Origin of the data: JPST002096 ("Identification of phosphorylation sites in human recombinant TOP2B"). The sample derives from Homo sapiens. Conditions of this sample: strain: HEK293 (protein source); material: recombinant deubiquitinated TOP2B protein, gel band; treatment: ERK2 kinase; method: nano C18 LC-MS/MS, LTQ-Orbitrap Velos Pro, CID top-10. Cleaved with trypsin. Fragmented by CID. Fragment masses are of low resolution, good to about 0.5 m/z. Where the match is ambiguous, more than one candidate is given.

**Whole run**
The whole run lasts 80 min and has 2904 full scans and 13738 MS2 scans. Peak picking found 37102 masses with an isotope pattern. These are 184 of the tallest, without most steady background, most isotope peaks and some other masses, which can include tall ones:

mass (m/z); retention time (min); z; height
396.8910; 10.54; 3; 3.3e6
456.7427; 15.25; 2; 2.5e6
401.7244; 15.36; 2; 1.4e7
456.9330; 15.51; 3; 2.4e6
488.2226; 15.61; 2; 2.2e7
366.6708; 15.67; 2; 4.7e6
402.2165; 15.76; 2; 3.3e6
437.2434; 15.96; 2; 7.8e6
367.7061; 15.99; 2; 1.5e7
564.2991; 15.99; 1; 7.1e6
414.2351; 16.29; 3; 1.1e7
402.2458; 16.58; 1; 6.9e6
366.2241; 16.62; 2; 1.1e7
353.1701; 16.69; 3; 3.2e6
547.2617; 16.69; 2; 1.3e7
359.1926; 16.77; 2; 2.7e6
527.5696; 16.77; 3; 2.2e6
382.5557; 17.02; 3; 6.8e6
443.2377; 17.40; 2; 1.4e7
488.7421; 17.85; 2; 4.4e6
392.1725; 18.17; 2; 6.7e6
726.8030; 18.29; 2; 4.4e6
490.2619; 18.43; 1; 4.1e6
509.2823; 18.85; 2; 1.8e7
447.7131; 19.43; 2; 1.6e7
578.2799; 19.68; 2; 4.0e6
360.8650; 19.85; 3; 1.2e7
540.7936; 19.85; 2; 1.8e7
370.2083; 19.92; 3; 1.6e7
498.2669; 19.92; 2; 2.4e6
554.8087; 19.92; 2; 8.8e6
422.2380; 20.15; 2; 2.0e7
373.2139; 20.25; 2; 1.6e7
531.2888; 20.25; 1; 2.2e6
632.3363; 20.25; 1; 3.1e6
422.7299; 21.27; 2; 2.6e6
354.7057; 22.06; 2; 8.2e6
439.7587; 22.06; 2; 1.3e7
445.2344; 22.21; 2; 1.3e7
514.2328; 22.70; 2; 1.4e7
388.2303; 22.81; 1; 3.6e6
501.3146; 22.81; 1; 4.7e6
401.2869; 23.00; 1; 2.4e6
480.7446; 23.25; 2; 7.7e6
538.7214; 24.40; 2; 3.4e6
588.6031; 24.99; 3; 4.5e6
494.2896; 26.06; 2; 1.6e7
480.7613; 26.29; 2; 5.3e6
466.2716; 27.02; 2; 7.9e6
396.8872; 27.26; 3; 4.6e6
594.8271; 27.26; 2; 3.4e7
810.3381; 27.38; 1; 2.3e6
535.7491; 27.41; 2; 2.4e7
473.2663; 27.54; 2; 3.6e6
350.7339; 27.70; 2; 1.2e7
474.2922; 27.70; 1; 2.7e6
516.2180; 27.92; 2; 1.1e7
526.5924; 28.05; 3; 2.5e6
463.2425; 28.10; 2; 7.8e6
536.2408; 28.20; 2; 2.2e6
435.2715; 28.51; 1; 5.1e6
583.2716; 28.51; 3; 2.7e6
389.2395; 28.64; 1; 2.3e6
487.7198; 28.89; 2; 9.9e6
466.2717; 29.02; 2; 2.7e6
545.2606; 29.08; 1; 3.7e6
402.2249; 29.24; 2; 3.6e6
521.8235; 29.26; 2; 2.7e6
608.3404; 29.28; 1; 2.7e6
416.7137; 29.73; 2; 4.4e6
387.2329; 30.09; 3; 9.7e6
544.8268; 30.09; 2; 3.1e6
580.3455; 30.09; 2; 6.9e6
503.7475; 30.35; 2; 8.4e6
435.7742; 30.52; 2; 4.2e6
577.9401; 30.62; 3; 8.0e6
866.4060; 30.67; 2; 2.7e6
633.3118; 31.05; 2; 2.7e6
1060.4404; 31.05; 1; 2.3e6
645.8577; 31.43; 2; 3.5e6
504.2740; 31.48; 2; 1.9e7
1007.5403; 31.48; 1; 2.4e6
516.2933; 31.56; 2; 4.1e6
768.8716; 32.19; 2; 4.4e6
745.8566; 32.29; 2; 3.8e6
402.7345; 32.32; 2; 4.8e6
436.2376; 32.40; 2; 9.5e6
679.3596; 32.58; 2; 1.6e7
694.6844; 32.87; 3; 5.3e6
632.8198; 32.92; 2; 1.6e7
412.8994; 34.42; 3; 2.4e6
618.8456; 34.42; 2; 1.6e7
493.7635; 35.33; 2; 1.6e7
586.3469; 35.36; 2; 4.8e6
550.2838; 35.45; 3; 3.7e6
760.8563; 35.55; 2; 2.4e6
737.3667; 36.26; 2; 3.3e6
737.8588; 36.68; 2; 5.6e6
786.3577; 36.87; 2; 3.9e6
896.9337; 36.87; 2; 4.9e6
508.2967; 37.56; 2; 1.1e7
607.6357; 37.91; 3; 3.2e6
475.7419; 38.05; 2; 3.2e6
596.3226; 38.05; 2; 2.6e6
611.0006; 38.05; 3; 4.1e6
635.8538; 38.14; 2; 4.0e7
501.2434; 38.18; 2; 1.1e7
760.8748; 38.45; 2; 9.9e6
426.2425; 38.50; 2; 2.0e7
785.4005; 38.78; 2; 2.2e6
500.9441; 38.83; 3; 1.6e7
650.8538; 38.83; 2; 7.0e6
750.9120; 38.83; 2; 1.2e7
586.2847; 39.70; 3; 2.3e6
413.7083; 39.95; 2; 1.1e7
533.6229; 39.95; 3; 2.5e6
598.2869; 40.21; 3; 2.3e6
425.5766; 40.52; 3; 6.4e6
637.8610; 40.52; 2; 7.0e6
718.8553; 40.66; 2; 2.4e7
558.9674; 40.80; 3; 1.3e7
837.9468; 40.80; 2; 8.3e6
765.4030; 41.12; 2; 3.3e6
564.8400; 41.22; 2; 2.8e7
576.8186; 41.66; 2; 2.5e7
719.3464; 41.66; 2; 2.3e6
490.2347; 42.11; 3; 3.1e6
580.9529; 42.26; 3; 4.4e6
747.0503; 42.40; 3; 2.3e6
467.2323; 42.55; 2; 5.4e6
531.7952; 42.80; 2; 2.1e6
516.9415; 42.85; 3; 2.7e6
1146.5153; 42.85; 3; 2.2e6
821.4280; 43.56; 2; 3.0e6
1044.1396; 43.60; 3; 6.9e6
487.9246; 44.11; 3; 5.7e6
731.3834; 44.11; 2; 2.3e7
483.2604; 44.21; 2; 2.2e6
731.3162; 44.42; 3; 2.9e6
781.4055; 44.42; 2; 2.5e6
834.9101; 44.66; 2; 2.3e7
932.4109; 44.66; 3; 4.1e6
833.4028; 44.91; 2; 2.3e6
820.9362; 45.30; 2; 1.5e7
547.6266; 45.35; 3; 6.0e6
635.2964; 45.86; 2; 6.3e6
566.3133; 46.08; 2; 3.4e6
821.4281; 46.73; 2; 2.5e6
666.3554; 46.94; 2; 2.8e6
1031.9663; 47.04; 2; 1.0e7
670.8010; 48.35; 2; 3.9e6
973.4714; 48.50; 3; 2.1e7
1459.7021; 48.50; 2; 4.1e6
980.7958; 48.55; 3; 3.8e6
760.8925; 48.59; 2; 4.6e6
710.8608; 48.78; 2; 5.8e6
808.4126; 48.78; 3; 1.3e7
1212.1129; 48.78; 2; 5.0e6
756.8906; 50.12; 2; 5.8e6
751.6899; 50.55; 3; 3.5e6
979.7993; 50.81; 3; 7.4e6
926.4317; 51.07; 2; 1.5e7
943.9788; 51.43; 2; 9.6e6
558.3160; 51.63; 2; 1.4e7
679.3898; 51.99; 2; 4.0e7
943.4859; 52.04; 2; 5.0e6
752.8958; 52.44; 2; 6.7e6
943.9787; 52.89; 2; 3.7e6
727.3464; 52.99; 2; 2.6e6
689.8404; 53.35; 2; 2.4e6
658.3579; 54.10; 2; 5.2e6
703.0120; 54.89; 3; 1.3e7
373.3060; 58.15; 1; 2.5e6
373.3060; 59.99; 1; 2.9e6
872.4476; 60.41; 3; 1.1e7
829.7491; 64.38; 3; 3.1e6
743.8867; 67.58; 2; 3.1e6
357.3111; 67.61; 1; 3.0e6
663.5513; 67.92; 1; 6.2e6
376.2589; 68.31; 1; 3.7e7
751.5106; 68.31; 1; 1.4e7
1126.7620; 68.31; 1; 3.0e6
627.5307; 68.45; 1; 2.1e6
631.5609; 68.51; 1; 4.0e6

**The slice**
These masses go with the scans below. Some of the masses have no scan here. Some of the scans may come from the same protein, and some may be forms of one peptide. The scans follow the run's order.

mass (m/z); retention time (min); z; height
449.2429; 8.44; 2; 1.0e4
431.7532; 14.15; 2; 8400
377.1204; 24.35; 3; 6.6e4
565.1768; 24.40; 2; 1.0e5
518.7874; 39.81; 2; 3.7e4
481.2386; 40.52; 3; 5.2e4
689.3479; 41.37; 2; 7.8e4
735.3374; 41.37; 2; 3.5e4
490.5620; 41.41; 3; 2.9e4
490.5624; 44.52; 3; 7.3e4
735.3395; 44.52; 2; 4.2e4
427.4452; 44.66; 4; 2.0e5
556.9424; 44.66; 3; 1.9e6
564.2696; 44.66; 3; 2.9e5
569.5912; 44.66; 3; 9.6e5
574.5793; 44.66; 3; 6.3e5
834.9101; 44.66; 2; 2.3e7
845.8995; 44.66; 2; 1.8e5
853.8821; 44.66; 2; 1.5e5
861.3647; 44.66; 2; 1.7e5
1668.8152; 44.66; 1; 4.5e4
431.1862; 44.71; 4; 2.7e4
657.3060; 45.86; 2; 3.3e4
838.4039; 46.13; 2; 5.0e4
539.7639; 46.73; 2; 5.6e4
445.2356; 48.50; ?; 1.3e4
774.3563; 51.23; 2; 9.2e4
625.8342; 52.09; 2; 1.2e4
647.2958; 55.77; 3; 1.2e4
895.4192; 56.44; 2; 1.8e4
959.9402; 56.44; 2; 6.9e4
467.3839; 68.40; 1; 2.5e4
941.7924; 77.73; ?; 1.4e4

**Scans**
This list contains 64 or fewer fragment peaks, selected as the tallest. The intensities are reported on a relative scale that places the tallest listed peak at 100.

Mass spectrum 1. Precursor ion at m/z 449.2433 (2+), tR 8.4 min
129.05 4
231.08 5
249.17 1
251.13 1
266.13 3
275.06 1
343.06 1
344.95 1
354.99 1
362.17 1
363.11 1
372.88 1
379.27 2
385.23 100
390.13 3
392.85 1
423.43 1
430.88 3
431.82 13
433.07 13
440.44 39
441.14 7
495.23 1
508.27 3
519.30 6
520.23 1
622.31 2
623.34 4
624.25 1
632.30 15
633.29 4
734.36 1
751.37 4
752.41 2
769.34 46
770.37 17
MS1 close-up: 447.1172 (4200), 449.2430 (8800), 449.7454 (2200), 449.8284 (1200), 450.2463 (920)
Explained peaks:
y3 390.13
y4 519.30
y5 632.30
y6 769.34
y6++ 385.23
b2 266.13
b4 508.27
b5 623.34
y1-H2O 129.05
precursor-H2O++ 440.44
y4 iso1 520.23
b5 iso1 624.25
y5 iso1 633.29
y6 iso1 770.37
Best match: KHIEN(deam)QK - likely, 65% or KHIENQ(deam)K - unlikely, 35%
Source protein: DNA topoisomerase 2-beta (TOP2B, Q02880)

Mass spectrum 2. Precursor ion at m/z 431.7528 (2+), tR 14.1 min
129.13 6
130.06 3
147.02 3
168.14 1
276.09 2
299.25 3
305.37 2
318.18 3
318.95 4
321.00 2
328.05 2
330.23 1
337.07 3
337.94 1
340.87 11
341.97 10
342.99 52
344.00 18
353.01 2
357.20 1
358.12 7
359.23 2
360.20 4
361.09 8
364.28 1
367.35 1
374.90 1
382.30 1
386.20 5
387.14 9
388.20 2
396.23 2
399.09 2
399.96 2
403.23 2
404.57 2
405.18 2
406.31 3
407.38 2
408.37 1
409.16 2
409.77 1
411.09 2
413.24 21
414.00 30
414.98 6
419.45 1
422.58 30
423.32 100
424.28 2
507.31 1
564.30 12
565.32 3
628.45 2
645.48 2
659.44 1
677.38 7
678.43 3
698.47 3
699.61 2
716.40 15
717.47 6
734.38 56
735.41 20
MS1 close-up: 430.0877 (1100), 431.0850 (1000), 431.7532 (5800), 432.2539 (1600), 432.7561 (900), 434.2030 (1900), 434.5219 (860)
Explained peaks:
y1 147.02
y4 406.31
y6 564.30
y7 677.38
y8 734.38
b3 299.25
b7 645.48
b8 716.40
y1-H2O 129.13
b8-H2O 698.47
precursor-H2O++ 422.58
y6 iso1 565.32
y7 iso1 678.43
y8 iso1 735.41
Best match: KGLGTSTAK - confident, 99%
Source protein: DNA topoisomerase 2-beta (TOP2B, Q02880)

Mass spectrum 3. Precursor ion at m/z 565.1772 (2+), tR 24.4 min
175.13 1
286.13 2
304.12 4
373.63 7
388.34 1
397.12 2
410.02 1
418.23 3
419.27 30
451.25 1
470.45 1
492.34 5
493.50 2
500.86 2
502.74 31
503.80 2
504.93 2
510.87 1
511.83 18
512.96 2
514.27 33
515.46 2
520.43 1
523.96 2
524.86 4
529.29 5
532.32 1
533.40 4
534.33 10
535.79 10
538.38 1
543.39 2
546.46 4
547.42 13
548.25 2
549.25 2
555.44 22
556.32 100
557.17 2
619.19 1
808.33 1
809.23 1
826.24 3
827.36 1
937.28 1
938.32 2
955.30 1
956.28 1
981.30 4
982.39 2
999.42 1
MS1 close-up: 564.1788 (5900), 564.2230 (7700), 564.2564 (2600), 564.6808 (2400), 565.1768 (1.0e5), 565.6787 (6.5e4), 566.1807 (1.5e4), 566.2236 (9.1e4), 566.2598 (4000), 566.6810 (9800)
Explained peaks:
y2 304.12
y6++ 419.27
y7++ 500.86
b6 826.24
y2-H2O 286.13
precursor-H2O++ 556.32
b6 iso1 827.36
Best match: EYFADM(ox)ER with an iron(III) ion in place of three protons (+52.911 Da) (unlocalised) - probable, 90%
Source protein: DNA topoisomerase 2-beta (TOP2B, Q02880)

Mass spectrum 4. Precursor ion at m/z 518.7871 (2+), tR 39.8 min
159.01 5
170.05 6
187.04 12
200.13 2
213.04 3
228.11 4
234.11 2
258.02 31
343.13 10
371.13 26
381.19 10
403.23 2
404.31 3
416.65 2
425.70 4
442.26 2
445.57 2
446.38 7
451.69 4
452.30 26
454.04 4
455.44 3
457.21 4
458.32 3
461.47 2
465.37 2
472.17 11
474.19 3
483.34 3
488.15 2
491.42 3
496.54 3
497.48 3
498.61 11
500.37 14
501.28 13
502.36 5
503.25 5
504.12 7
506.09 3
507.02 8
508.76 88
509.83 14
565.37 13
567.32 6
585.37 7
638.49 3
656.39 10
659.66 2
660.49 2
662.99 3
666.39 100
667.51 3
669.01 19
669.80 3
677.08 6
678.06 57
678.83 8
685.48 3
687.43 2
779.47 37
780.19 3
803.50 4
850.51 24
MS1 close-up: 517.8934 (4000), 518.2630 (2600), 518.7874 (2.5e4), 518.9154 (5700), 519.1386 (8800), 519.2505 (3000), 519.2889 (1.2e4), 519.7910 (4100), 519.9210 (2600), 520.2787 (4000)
Explained peaks:
y2 234.11
y3 381.19
y4 452.30
y5 565.37
y6 666.39
y7 779.47
y8 850.51
b2 187.04
b3 258.02
b4 371.13
b5 472.17
b6 585.37
b7 656.39
b8 803.50
b6-H2O 567.32
a2 159.01
a4 343.13
y6 iso1 667.51
Best match: DAAITLAFSK - confident, 99%
Source protein: DNA topoisomerase 2-beta (TOP2B, Q02880)

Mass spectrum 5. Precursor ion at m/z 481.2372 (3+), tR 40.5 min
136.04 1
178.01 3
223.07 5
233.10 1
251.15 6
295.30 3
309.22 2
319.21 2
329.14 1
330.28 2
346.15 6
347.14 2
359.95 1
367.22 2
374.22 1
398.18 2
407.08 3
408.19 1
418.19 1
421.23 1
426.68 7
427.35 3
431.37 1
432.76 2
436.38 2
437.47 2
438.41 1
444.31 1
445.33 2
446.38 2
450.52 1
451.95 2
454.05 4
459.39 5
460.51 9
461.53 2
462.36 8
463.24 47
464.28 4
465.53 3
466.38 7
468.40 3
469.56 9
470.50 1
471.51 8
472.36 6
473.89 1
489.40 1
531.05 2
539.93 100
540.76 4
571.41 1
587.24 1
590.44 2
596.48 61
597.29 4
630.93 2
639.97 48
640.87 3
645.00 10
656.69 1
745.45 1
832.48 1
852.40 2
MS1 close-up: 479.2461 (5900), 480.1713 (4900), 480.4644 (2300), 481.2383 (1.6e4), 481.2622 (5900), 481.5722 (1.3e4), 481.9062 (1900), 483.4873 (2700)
Explained peaks:
y8++ 539.93
y9++ 596.48
y10++ 639.97
b2 251.15
b3-H2O 346.15
a2 223.07
Best match: YSIPEFDEWKK - confident, 99%
Source protein: DNA topoisomerase 2-beta (TOP2B, Q02880)

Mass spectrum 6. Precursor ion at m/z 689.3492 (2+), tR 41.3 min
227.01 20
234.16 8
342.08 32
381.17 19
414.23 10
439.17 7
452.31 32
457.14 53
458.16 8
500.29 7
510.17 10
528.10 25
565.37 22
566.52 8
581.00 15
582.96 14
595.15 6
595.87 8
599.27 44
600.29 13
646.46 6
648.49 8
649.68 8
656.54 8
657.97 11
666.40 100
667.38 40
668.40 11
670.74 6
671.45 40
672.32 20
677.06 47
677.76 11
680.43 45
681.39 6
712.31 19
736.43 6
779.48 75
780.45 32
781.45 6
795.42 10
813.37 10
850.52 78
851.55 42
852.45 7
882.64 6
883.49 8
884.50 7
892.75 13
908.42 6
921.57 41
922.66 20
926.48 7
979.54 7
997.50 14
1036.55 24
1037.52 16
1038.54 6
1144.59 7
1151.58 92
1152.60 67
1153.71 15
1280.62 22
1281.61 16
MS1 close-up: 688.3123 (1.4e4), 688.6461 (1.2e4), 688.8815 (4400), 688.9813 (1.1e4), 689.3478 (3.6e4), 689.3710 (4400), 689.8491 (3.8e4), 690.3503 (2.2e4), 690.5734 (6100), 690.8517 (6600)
Compared with scan 4, the neutral mass is about 341.12 Da heavier. Shared peaks include scan 4's y2, y3, y4, y5, y6, y7 and y8. Shifted by that mass: that scan's b2 to 528.10 (b5 here), b3 to 599.27 (b6 here), b4 to 712.31 (b7 here), b5 to 813.37 (b8 here), b6 to 926.48 (b9 here).
Explained peaks:
y2 234.16
y3 381.17
y4 452.31
y5 565.37
y6 666.40
y7 779.48
y8 850.52
y9 921.57
y10 1036.55
y11 1151.58
y12 1280.62
b2 227.01
b3 342.08
b4 457.14
b5 528.10
b6 599.27
b7 712.31
b8 813.37
b9 926.48
b10 997.50
b11 1144.59
y6-H2O 648.49
b4-H2O 439.17
b5-H2O 510.17
b8-H2O 795.42
b9-H2O 908.42
b10-H2O 979.54
a5 500.29
precursor-H2O++ 680.43
b4 iso1 458.16
y5 iso1 566.52
b6 iso1 600.29
y6 iso1 667.38
y7 iso1 780.45
y8 iso1 851.55
y9 iso1 922.66
y10 iso1 1037.52
y11 iso1 1152.60
y12 iso1 1281.61
Best match: PEDDAAITLAFSK - confident, 99%
Source protein: DNA topoisomerase 2-beta (TOP2B, Q02880)

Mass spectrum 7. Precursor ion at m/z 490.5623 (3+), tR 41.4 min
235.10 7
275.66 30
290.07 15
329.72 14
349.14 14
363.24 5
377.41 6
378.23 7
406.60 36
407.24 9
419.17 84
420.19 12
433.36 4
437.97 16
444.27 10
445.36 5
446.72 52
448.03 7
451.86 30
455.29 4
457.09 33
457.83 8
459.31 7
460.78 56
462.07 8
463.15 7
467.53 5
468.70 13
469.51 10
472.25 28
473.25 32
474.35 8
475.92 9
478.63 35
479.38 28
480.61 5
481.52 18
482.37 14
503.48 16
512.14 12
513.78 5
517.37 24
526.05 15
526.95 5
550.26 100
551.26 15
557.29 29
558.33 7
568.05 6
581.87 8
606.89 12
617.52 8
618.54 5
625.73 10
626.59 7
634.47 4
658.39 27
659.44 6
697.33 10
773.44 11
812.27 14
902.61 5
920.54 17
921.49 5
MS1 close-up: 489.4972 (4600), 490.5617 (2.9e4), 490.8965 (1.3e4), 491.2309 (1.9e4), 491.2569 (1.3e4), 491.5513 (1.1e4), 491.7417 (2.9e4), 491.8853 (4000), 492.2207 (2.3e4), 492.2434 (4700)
Explained peaks:
y2 290.07
y3 419.17
y4 550.26
y4++ 275.66
y5 697.33
y5++ 349.14
y6 812.27
y6++ 406.60
y7++ 457.09
y8++ 513.78
y9++ 606.89
b3 444.27
b4 557.29
b5 658.39
b5++ 329.72
b6 773.44
b7 920.54
b7++ 460.78
b6-H2O++ 378.23
b7-H2O++ 451.86
b8-H2O++ 517.37
b9-H2O++ 581.87
y3 iso1 420.19
y4 iso1 551.26
b4 iso1 558.33
b5 iso1 659.44
b7 iso1 921.49
Best match: KEWLTN(deam)FMEDR - confident, 99%
Source protein: DNA topoisomerase 2-beta (TOP2B, Q02880) (or a close relative)

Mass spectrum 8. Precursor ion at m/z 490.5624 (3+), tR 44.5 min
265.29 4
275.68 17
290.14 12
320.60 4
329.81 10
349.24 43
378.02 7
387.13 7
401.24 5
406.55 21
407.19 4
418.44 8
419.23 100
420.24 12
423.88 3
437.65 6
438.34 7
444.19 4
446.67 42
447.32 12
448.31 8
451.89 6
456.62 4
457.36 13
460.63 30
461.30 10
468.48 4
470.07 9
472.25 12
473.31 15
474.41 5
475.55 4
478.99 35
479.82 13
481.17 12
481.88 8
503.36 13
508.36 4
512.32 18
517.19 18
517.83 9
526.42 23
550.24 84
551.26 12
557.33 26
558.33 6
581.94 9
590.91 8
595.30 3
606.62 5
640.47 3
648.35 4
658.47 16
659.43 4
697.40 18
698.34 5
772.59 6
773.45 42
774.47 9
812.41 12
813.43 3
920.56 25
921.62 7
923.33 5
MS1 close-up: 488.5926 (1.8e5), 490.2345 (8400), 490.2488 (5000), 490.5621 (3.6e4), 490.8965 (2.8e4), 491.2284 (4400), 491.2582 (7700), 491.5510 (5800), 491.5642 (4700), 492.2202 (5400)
Same precursor as scan 7, but 3 min later. Shared peaks include that scan's y2, y3, y4, y4++, y5, y5++, y6 and y7++.
Explained peaks:
y2 290.14
y3 419.23
y4 550.24
y4++ 275.68
y5 697.40
y5++ 349.24
y6 812.41
y7++ 457.36
b3 444.19
b4 557.33
b5 658.47
b5++ 329.81
b6 773.45
b7 920.56
b8++ 526.42
b9++ 590.91
b10++ 648.35
y3-H2O 401.24
b9-H2O++ 581.94
y3 iso1 420.24
y4 iso1 551.26
b4 iso1 558.33
b5 iso1 659.43
y5 iso1 698.34
b6 iso1 774.47
y6 iso1 813.43
b7 iso1 921.62
Best match: KEWLTN(deam)FMEDR - confident, 99%
Source protein: DNA topoisomerase 2-beta (TOP2B, Q02880) (or a close relative)

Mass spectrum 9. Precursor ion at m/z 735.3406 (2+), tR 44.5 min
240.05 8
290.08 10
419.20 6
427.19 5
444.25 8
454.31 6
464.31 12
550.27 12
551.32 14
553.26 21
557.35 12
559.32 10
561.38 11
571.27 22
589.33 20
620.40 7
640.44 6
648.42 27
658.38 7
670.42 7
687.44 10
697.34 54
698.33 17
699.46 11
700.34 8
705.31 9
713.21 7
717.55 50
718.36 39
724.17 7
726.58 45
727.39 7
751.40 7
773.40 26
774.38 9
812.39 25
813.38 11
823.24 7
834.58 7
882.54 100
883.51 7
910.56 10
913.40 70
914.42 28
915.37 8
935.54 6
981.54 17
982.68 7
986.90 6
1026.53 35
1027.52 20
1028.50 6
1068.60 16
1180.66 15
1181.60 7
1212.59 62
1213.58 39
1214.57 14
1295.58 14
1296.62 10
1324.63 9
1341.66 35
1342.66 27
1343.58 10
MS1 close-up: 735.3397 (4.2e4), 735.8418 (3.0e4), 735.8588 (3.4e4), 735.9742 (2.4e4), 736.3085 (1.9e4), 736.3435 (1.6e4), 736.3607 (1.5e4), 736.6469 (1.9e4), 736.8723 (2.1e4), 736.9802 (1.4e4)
The same neutral mass as scan 8, in a different charge state and at about the same time. The peaks in common include that scan's b5, b6, b10++, y2, y3, y4, y5 and y6.
Explained peaks:
y2 290.08
y3 419.20
y4 550.27
y5 697.34
y6 812.39
y7 913.40
y8 1026.53
y9 1212.59
y10 1341.66
b3 444.25
b4 557.35
b5 658.38
b6 773.40
b9 1180.66
b10 1295.58
b10++ 648.42
y10-NH3 1324.63
b2-H2O 240.05
b3-NH3 427.19
b5-H2O 640.44
precursor-H2O++ 726.58
y5 iso1 698.33
b6 iso1 774.38
y6 iso1 813.38
y7 iso1 914.42
y8 iso1 1027.52
b9 iso1 1181.60
y9 iso1 1213.58
b10 iso1 1296.62
y10 iso1 1342.66
Best match: KEWLTN(deam)FMEDR - confident, 99%
Source protein: DNA topoisomerase 2-beta (TOP2B, Q02880) (or a close relative)

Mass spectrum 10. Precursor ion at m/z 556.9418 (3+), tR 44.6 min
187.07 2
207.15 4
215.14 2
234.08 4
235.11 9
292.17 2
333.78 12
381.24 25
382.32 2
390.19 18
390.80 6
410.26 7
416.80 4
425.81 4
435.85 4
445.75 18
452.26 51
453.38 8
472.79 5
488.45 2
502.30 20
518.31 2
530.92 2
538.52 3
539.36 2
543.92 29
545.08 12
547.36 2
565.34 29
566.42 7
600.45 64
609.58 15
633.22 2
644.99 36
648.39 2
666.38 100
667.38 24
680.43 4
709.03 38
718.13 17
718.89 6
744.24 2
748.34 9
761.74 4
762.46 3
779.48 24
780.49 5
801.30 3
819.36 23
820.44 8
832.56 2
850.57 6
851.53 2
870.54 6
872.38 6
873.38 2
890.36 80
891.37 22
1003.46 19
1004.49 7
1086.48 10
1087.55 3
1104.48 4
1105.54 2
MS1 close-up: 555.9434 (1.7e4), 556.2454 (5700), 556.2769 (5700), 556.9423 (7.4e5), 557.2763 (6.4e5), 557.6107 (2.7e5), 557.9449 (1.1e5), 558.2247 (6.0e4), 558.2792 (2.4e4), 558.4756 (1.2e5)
Against scan 6, this peptide measures about 291.12 Da heavier. The peaks in common include that scan's y2, y3, y4, y5, y6, y7 and y8. Moved by the same mass: that scan's b2 to 518.31 (b5 here), b3 to 633.22 (b6 here), b4 to 748.34 (b7 here), b5 to 819.36 (b8 here), b6 to 890.36 (b9 here).
Explained peaks:
y2 234.08
y3 381.24
y4 452.26
y5 565.34
y6 666.38
y6++ 333.78
y7 779.48
y7++ 390.19
y8 850.57
y8++ 425.81
y14++ 718.13
b2 235.11
b3 292.17
b5 518.31
b6 633.22
b7 748.34
b8 819.36
b8++ 410.26
b9 890.36
b9++ 445.75
b10 1003.46
b10++ 502.30
b11 1104.48
b12++ 609.58
b13++ 644.99
y5-H2O 547.36
y8-H2O++ 416.80
y14-H2O++ 709.03
b8-H2O 801.30
b9-H2O 872.38
b11-H2O 1086.48
b11-H2O++ 543.92
b12-H2O++ 600.45
a2 207.15
y3 iso1 382.32
y4 iso1 453.38
y5 iso1 566.42
y6 iso1 667.38
y7 iso1 780.49
b8 iso1 820.44
y8 iso1 851.53
b9-H2O iso1 873.38
b9 iso1 891.37
b10 iso1 1004.49
b11-H2O iso1 1087.55
b11 iso1 1105.54
Best match: YAGPEDDAAITLAFSK - confident, 99%
Source protein: DNA topoisomerase 2-beta (TOP2B, Q02880)

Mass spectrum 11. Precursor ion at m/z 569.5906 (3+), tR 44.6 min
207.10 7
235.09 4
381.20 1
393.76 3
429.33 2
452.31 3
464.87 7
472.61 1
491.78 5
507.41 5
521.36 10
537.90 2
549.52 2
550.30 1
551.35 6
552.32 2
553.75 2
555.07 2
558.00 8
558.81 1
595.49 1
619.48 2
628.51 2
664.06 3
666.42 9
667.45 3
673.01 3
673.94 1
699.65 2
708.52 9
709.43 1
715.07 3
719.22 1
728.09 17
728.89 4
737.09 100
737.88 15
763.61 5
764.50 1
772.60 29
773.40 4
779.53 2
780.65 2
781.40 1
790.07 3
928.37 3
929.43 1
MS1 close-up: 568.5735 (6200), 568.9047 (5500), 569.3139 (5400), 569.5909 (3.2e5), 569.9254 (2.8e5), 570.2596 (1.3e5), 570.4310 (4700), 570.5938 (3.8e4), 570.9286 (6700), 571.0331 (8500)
Compared with scan 10, the neutral mass is about 37.95 Da heavier. The peaks in common include that scan's b2, y4, y6 and y7. Shifted by that mass, divided by the ion's charge: scan 10's b9 to 928.37, b9++ to 464.87, b10++ to 521.36, b12++ to 628.51, b13++ to 664.06.
Explained peaks:
y4 452.31
y6 666.42
y7 779.53
y10++ 537.90
y13++ 708.52
y14++ 737.09
y15++ 772.60
b2 235.09
b9 928.37
b9++ 464.87
b10++ 521.36
b12++ 628.51
b13++ 664.06
y14-H2O++ 728.09
a2 207.10
y6 iso1 667.45
b9 iso1 929.43
Best match: YAGPEDDAAITLAFSK with a calcium ion in place of two protons (+37.947 Da); the site is not settled - probable, 90%
Source protein: DNA topoisomerase 2-beta (TOP2B, Q02880)

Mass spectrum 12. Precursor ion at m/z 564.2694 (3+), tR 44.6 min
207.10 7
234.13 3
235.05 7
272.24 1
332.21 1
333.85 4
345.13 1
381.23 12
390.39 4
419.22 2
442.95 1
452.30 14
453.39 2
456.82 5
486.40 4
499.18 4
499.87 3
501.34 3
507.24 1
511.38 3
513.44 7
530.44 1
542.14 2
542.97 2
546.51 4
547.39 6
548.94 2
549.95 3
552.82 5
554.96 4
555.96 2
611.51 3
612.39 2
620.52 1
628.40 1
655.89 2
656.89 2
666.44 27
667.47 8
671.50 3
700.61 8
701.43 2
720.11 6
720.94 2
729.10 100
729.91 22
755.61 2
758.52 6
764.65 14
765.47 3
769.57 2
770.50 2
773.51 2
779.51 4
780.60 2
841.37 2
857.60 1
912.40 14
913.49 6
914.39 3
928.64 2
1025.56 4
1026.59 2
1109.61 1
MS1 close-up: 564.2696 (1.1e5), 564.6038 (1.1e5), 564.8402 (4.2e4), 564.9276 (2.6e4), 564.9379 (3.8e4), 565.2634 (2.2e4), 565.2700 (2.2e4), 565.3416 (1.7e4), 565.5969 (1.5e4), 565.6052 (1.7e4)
Against scan 10, the neutral mass is about 21.98 Da heavier. Recurring here: scan 10's b2, y2, y3, y4, y6, y6++, y7 and y7++. Moved by the same mass, divided by the ion's charge: that scan's b8 to 841.37, b9 to 912.40, b9++ to 456.82, b10 to 1025.56, b10++ to 513.44.
Explained peaks:
y2 234.13
y3 381.23
y4 452.30
y6 666.44
y6++ 333.85
y7 779.51
y7++ 390.39
y13++ 700.61
y14++ 729.10
y15++ 764.65
b2 235.05
b8 841.37
b9 912.40
b9++ 456.82
b10 1025.56
b10++ 513.44
b13++ 655.89
y5-H2O 547.39
a2 207.10
y4 iso1 453.39
y6 iso1 667.47
y7 iso1 780.60
b9 iso1 913.49
b10 iso1 1026.59
Best match: YAGPEDDAAITLAFSK with a sodium ion in place of a proton (+21.982 Da); the site is not settled - probable, 90%
Source protein: DNA topoisomerase 2-beta (TOP2B, Q02880)

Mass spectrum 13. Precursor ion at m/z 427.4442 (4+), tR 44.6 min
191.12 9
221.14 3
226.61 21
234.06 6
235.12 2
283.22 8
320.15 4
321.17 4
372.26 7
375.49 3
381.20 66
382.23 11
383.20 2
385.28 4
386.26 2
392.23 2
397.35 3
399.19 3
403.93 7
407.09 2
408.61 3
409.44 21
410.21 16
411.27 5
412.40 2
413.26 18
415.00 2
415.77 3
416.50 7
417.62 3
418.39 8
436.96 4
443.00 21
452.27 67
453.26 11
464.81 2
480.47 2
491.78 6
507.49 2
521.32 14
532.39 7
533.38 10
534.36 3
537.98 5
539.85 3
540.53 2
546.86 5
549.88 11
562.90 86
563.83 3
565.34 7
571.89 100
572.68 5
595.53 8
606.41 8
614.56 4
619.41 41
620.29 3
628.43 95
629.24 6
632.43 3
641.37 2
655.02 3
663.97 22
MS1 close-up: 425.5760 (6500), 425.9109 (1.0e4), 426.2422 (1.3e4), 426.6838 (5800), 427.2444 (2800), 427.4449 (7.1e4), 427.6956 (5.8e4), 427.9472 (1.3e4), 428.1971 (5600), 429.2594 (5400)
Explained peaks: none
Best match: no confident match

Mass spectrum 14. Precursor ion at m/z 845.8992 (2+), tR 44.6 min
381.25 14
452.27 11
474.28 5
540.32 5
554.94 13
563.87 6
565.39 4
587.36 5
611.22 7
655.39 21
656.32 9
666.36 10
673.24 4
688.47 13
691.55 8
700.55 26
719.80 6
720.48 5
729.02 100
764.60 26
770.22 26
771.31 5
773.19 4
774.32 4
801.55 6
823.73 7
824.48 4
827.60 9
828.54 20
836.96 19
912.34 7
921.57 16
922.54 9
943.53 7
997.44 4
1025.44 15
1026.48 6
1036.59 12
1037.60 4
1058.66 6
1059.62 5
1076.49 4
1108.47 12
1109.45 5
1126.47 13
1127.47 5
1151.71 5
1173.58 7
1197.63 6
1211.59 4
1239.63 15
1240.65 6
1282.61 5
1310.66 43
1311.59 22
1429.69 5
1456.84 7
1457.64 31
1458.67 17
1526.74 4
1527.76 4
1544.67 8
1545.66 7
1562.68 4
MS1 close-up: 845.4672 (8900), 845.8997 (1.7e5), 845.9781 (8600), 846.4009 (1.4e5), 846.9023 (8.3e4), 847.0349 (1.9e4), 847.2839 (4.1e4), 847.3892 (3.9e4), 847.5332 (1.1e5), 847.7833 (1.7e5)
The same neutral mass as scan 12, at another charge and at about the same time. Recurring here: scan 12's b9, b10, y3, y4, y6, y13++, y14++ and y15++.
Explained peaks:
y3 381.25
y4 452.27
y5 565.39
y6 666.36
y9 921.57
y10 1036.59
y11 1151.71
y13++ 700.55
y14 1456.84
y14++ 729.02
y15++ 764.60
b5 540.32
b6 655.39
b7 770.22
b9 912.34
b10 1025.44
b11 1126.47
b12 1239.63
b13 1310.66
b14 1457.64
b15 1544.67
b11-H2O 1108.47
b15-H2O 1526.74
a10 997.44
a12 1211.59
a13 1282.61
a14 1429.69
precursor-H2O++ 836.96
b6 iso1 656.32
b7 iso1 771.31
y9 iso1 922.54
b10 iso1 1026.48
y10 iso1 1037.60
b11-H2O iso1 1109.45
b11 iso1 1127.47
b12 iso1 1240.65
b13 iso1 1311.59
b14 iso1 1458.67
b15 iso1 1545.66
Best match: YAGPEDDAAITLAFSK + a sodium ion in place of a proton (+21.982 Da) (site open) - probable, 90%
Source protein: DNA topoisomerase 2-beta (TOP2B, Q02880)

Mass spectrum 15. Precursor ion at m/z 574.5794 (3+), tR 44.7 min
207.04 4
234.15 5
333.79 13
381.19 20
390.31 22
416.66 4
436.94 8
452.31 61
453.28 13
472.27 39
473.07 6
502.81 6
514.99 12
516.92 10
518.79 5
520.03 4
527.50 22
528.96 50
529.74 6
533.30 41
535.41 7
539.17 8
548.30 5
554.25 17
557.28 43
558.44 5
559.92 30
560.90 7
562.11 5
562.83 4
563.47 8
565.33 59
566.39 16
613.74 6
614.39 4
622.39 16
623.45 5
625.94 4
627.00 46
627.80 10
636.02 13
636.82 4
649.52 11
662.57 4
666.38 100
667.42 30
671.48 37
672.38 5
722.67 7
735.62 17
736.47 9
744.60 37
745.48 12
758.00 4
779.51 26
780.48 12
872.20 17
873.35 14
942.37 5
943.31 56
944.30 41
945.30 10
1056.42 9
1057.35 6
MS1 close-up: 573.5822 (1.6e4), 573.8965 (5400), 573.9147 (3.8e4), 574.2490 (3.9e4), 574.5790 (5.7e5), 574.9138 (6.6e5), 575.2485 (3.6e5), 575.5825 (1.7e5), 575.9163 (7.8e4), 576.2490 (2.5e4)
Compared with scan 10, the neutral mass is about 52.91 Da heavier. The peaks in common include that scan's y2, y3, y4, y5, y6, y6++, y7 and y7++. Moved by the same mass, divided by the ion's charge: that scan's b8 to 872.20, b9 to 943.31, b9++ to 472.27, b10 to 1056.42, b10++ to 528.96.
Explained peaks:
y2 234.15
y3 381.19
y4 452.31
y5 565.33
y6 666.38
y6++ 333.79
y7 779.51
y7++ 390.31
y10++ 518.79
b8 872.20
b9 943.31
b9++ 472.27
b10 1056.42
b10++ 528.96
b12++ 636.02
b13++ 671.48
y5-NH3 548.30
b12-H2O++ 627.00
a2 207.04
y14++ or b14++ 744.60
y4 iso1 453.28
y5 iso1 566.39
y7 iso1 780.48
b9 iso1 944.30
b10 iso1 1057.35
Best match: YAGPEDDAAITLAFSK + an iron(III) ion in place of three protons (+52.911 Da) (site open) - probable, 90%
Source protein: DNA topoisomerase 2-beta (TOP2B, Q02880)

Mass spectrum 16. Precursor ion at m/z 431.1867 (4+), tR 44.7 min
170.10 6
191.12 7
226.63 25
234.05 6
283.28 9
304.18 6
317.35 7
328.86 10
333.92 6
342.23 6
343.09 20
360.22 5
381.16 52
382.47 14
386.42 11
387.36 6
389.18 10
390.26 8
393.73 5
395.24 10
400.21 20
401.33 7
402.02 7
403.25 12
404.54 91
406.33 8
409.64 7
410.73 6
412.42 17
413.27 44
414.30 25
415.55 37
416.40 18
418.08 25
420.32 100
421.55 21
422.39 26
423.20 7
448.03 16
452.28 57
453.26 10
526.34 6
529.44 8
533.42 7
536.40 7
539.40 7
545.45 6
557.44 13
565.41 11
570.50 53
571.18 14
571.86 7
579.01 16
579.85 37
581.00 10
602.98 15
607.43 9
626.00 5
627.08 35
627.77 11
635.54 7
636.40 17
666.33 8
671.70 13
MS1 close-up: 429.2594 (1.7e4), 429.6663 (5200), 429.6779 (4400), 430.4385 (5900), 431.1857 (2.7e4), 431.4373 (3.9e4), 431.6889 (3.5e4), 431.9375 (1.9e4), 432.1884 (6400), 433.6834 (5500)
Same neutral mass as scan 15, at another charge and at about the same time. A modification may sit on another residue here, which would move the fragments between the two sites. Shared peaks include scan 15's y2, y3, y4, y5 and y6.
Explained peaks:
y2 234.05
y3 381.16
y4 452.28
y4++ 226.63
y5 565.41
y5++ 283.28
y6 666.33
y11++ 602.98
b4 389.18
b11-H2O++ 570.50
b12-H2O++ 627.08
y4 iso1 453.26
Best match: YAGPEDDAAITLAFSK and an iron(III) ion in place of three protons (+52.911 Da), position not fixed by the fragments - probable, 90%
Source protein: DNA topoisomerase 2-beta (TOP2B, Q02880)

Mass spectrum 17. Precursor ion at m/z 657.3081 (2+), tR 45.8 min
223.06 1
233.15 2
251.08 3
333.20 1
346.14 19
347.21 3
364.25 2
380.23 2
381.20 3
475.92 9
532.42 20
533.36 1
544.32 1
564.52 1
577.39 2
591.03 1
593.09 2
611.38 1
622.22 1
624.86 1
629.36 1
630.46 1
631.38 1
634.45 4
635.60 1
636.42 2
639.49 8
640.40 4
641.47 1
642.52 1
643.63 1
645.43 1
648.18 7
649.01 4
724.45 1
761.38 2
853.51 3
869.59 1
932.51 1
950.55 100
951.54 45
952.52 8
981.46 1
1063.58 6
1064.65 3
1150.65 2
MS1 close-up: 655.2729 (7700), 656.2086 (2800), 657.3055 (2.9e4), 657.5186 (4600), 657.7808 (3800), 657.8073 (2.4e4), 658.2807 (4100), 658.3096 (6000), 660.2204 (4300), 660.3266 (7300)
Relative to scan 5, this peptide measures about 128.09 Da lighter. Shared peaks include that scan's b2. Shifted by that mass, divided by the ion's charge: scan 5's y8++ to 475.92 (y7++ here), y9++ to 532.42 (y8++ here).
Explained peaks:
y4 577.39
y6 853.51
y7 950.55
y7++ 475.92
y8 1063.58
y8++ 532.42
b2 251.08
b2-H2O 233.15
b3-H2O 346.14
y7 iso1 951.54
y8 iso1 1064.65
Best match: YSIPEFDEWK - confident, 99%
Source protein: DNA topoisomerase 2-beta (TOP2B, Q02880)

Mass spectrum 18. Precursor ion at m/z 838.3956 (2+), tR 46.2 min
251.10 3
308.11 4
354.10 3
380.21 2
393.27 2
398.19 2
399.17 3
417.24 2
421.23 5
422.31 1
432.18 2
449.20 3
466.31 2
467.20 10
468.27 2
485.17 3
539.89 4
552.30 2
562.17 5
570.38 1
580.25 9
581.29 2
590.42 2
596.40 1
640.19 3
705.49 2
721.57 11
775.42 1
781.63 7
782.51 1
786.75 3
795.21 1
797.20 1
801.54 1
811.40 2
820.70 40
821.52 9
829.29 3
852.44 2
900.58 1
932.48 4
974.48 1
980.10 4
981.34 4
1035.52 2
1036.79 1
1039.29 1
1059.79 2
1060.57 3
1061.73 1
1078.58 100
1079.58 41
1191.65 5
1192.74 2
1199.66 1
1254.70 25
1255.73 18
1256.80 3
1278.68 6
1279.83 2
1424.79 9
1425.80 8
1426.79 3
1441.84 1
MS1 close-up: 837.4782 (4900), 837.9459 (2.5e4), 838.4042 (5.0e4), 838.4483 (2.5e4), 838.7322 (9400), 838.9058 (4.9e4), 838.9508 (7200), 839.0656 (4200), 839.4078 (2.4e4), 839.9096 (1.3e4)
Explained peaks:
y4 590.42
y6 852.44
y8 1078.58
y8++ 539.89
y9 1191.65
y10 1278.68
y11++ 721.57
b3 398.19
b4 485.17
y8-H2O 1060.57
y11-NH3 1424.79
b3-H2O 380.21
b4-H2O 467.20
b5-H2O 580.25
b4-H2O iso1 468.27
b5-H2O iso1 581.29
y8-H2O iso1 1061.73
y8 iso1 1079.58
y9 iso1 1192.74
y10 iso1 1279.83
y11-NH3 iso1 1425.80
Best match: SFYSIPEFDEWKK - probable, 90%
Source protein: DNA topoisomerase 2-beta (TOP2B, Q02880)

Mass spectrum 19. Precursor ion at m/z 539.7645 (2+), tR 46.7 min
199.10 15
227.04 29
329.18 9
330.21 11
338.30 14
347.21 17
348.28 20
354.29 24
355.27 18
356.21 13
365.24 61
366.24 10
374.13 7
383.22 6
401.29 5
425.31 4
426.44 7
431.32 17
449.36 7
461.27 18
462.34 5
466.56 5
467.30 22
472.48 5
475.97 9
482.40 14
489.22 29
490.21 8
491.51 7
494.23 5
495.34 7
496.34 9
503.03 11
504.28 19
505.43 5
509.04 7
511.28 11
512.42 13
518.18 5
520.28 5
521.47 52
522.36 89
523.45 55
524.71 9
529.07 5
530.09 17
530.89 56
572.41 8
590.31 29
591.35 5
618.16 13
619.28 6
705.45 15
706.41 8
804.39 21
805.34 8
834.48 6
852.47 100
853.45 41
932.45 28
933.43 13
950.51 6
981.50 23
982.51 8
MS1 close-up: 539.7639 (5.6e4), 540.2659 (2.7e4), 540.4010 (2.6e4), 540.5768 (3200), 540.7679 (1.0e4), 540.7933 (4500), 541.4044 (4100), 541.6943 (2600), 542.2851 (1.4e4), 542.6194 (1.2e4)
Explained peaks:
y3 461.27
y4 590.31
y5 705.45
y6 852.47
y7 981.50
y7++ 491.51
b2 227.04
b3 374.13
b4 489.22
b5 618.16
b6 804.39
b7 932.45
y4-H2O 572.41
y6-H2O 834.48
a2 199.10
precursor-H2O++ 530.89
y3 iso1 462.34
b4 iso1 490.21
y4 iso1 591.35
b5 iso1 619.28
y5 iso1 706.41
b6 iso1 805.34
y6 iso1 853.45
b7 iso1 933.43
y7 iso1 982.51
Best match: PEFDEWKK - confident, 99%
Source protein: DNA topoisomerase 2-beta (TOP2B, Q02880)

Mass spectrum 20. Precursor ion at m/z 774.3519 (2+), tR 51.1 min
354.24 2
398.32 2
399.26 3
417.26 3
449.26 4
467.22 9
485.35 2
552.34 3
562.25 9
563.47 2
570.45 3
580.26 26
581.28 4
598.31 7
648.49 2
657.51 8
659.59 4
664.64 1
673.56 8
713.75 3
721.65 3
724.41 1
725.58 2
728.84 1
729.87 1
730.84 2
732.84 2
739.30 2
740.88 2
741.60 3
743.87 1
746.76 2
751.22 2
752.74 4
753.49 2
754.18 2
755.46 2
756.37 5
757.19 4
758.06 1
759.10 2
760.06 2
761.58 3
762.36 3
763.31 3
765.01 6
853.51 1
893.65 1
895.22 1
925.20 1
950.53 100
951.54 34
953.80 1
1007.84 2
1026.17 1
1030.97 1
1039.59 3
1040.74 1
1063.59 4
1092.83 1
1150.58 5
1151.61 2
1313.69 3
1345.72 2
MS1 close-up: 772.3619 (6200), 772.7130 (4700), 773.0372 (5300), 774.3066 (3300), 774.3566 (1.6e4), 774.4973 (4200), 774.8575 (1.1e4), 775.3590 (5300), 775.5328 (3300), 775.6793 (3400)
Against scan 18, the neutral mass is about 128.09 Da lighter. The peaks in common include scan 18's b3. Moved by the same mass, divided by the ion's charge: scan 18's y6 to 724.41 (y5 here), y8 to 950.53 (y7 here), y9 to 1063.59 (y8 here), y10 to 1150.58 (y9 here), y11++ to 657.51 (y10++ here).
Explained peaks:
y5 724.41
y7 950.53
y8 1063.59
y9 1150.58
y10 1313.69
y10++ 657.51
y11++ 730.84
b3 398.32
b5 598.31
b4-H2O 467.22
b5-H2O 580.26
a5 570.45
b5-H2O iso1 581.28
y7 iso1 951.54
y9 iso1 1151.61
Best match: SFYSIPEFDEWK - confident, 99%
Source protein: DNA topoisomerase 2-beta (TOP2B, Q02880)

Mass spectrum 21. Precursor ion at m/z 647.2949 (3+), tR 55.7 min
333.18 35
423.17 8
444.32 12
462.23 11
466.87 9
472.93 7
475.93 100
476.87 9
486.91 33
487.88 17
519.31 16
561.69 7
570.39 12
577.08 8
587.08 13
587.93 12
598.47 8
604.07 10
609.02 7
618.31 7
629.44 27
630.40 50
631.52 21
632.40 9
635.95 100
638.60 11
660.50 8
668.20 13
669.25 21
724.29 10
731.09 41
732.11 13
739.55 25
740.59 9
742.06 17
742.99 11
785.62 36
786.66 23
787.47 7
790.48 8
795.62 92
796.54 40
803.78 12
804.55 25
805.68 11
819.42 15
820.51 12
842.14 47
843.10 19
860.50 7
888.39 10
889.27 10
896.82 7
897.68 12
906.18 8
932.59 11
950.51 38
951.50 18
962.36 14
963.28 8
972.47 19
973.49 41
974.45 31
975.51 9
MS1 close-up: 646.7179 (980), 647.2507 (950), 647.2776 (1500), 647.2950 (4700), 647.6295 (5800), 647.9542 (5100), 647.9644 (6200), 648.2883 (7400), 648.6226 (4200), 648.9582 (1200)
Explained peaks:
y2 333.18
y3 462.23
y4 577.08
y5 724.29
y7 972.47
y7++ 486.91
y9++ 587.08
y10++ 668.20
y11++ 742.06
y12++ 785.62
y13++ 842.14
b10++ 609.02
b13++ 804.55
b8-H2O++ 475.93
b12-H2O++ 731.09
b13-H2O++ 795.62
b14++ or y14-H2O++ 897.68
Best match: QELSFYSIPEFDEWK plus a sodium ion in place of a proton (+21.982 Da), site not determined - probable, 90%
Source protein: DNA topoisomerase 2-beta (TOP2B, Q02880)

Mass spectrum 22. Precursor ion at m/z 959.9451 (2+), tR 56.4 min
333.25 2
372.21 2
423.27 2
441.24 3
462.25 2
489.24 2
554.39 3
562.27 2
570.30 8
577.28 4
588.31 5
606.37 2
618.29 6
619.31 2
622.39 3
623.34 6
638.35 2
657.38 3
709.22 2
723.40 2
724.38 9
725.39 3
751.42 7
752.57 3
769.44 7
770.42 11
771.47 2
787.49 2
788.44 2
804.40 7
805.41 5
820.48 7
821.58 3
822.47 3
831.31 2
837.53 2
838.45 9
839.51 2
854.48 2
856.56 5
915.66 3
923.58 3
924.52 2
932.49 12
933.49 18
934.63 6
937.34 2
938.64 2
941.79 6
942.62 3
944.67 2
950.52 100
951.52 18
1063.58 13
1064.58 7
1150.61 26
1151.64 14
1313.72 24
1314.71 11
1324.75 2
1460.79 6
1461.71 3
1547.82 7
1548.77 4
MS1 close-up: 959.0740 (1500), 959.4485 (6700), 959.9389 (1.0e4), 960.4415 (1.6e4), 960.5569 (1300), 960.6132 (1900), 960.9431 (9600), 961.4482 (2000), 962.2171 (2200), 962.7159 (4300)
Relative to scan 21, this peptide measures about 20.99 Da lighter. Shared peaks include that scan's y2, y3, y4 and y5. Moved by the same mass, divided by the ion's charge: scan 21's y10++ to 657.38.
Explained peaks:
y2 333.25
y3 462.25
y4 577.28
y5 724.38
y7 950.52
y8 1063.58
y9 1150.61
y10 1313.72
y10++ 657.38
y11 1460.79
y12 1547.82
b3 372.21
b5 606.37
b6 769.44
b7 856.56
y7-H2O 932.49
y7-NH3 933.49
b4-H2O 441.24
b5-H2O 588.31
b6-H2O 751.42
b7-H2O 838.45
b11-H2O 1324.75
y5 iso1 725.39
b6-H2O iso1 752.57
y7-NH3 iso1 934.63
y8 iso1 1064.58
y9 iso1 1151.64
y10 iso1 1314.71
y11 iso1 1461.71
y12 iso1 1548.77
Best match: Q(deam)ELSFYSIPEFDEWK - confident, 98%
Source protein: DNA topoisomerase 2-beta (TOP2B, Q02880)

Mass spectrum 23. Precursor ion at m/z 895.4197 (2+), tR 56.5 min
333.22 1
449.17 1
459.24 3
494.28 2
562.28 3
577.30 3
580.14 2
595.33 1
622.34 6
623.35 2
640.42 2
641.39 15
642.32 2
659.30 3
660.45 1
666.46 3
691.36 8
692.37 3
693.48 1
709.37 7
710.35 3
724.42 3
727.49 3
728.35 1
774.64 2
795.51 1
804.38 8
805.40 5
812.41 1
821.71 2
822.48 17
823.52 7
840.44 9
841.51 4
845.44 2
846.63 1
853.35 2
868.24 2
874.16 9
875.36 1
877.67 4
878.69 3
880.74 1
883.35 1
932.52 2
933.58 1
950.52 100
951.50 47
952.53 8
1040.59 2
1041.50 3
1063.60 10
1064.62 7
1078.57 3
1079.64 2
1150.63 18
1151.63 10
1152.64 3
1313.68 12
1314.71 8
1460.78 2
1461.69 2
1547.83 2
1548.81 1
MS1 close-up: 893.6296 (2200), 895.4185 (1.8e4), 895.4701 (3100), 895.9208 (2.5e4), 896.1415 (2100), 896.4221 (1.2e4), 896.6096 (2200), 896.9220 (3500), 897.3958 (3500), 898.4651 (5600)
Against scan 20, this peptide measures about 242.14 Da heavier. The peaks in common include scan 20's y5, y7, y8, y9 and y10. Shifted by that mass: that scan's b3 to 640.42 (b5 here), b5 to 840.44 (b7 here).
Explained peaks:
y2 333.22
y4 577.30
y5 724.42
y6 853.35
y7 950.52
y8 1063.60
y9 1150.63
y10 1313.68
y12 1547.83
b5 640.42
b6 727.49
b7 840.44
y7-H2O 932.52
b4-H2O 459.24
b5-H2O 622.34
b6-H2O 709.37
b7-H2O 822.48
b5-H2O iso1 623.35
b6 iso1 728.35
b7-H2O iso1 823.52
b7 iso1 841.51
y7-H2O iso1 933.58
y7 iso1 951.50
y8 iso1 1064.62
y9 iso1 1151.63
y10 iso1 1314.71
y12 iso1 1548.81
Best match: ELSFYSIPEFDEWK - confident, 99%
Source protein: DNA topoisomerase 2-beta (TOP2B, Q02880)

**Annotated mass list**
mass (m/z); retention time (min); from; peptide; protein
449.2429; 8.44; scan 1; KHIEN(deam)QK (site uncertain); TOP2B
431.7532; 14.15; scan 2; KGLGTSTAK; TOP2B
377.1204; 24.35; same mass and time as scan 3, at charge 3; EYFADM(ox)ER plus an iron(III) ion in place of three protons (+52.911 Da), site not determined; TOP2B
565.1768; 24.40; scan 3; EYFADM(ox)ER, carrying an iron(III) ion in place of three protons (+52.911 Da) at an undetermined site; TOP2B
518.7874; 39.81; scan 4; DAAITLAFSK; TOP2B
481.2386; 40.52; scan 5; YSIPEFDEWKK; TOP2B
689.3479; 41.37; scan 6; PEDDAAITLAFSK; TOP2B
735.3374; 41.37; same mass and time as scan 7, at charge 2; KEWLTN(deam)FMEDR; TOP2B (or a close relative)
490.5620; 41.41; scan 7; KEWLTN(deam)FMEDR; TOP2B (or a close relative)
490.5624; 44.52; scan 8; KEWLTN(deam)FMEDR; TOP2B (or a close relative)
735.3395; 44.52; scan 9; KEWLTN(deam)FMEDR; TOP2B (or a close relative)
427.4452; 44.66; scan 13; unknown; -
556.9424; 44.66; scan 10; YAGPEDDAAITLAFSK; TOP2B
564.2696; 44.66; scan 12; YAGPEDDAAITLAFSK plus a sodium ion in place of a proton (+21.982 Da), site not determined; TOP2B
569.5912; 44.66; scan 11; YAGPEDDAAITLAFSK, carrying a calcium ion in place of two protons (+37.947 Da) at an undetermined site; TOP2B
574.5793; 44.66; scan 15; YAGPEDDAAITLAFSK + an iron(III) ion in place of three protons (+52.911 Da) (site open); TOP2B
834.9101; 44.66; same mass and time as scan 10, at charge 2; YAGPEDDAAITLAFSK; TOP2B
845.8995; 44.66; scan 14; YAGPEDDAAITLAFSK with a sodium ion in place of a proton (+21.982 Da) (unlocalised); TOP2B
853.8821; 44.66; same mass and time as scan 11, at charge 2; YAGPEDDAAITLAFSK with a calcium ion in place of two protons (+37.947 Da); the site is not settled; TOP2B
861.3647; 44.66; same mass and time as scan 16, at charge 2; YAGPEDDAAITLAFSK with an iron(III) ion in place of three protons (+52.911 Da); the site is not settled; TOP2B
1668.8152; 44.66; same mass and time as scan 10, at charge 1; YAGPEDDAAITLAFSK; TOP2B
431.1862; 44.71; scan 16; YAGPEDDAAITLAFSK, carrying an iron(III) ion in place of three protons (+52.911 Da) at an undetermined site; TOP2B
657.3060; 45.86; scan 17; YSIPEFDEWK; TOP2B
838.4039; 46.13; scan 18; SFYSIPEFDEWKK; TOP2B
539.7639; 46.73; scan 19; PEFDEWKK; TOP2B
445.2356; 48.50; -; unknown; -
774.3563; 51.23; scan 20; SFYSIPEFDEWK; TOP2B
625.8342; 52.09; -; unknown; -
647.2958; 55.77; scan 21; QELSFYSIPEFDEWK with a sodium ion in place of a proton (+21.982 Da) (unlocalised); TOP2B
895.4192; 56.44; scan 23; ELSFYSIPEFDEWK; TOP2B
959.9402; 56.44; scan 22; Q(deam)ELSFYSIPEFDEWK; TOP2B
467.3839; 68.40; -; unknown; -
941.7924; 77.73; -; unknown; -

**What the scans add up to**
- Scans 1, 2, 3, 4, 5, 6, 7, 8, 9, 10, 11, 12, 14, 15, 16, 17, 18, 19, 20, 21, 22 and 23: 14 peptides of DNA topoisomerase 2-beta (TOP2B, Q02880). These scans cover residues 606-627, 635-643, 647-654, 661-676 and 683-693 of its 1626 residues. 1 of the peptides could also come from a close relative.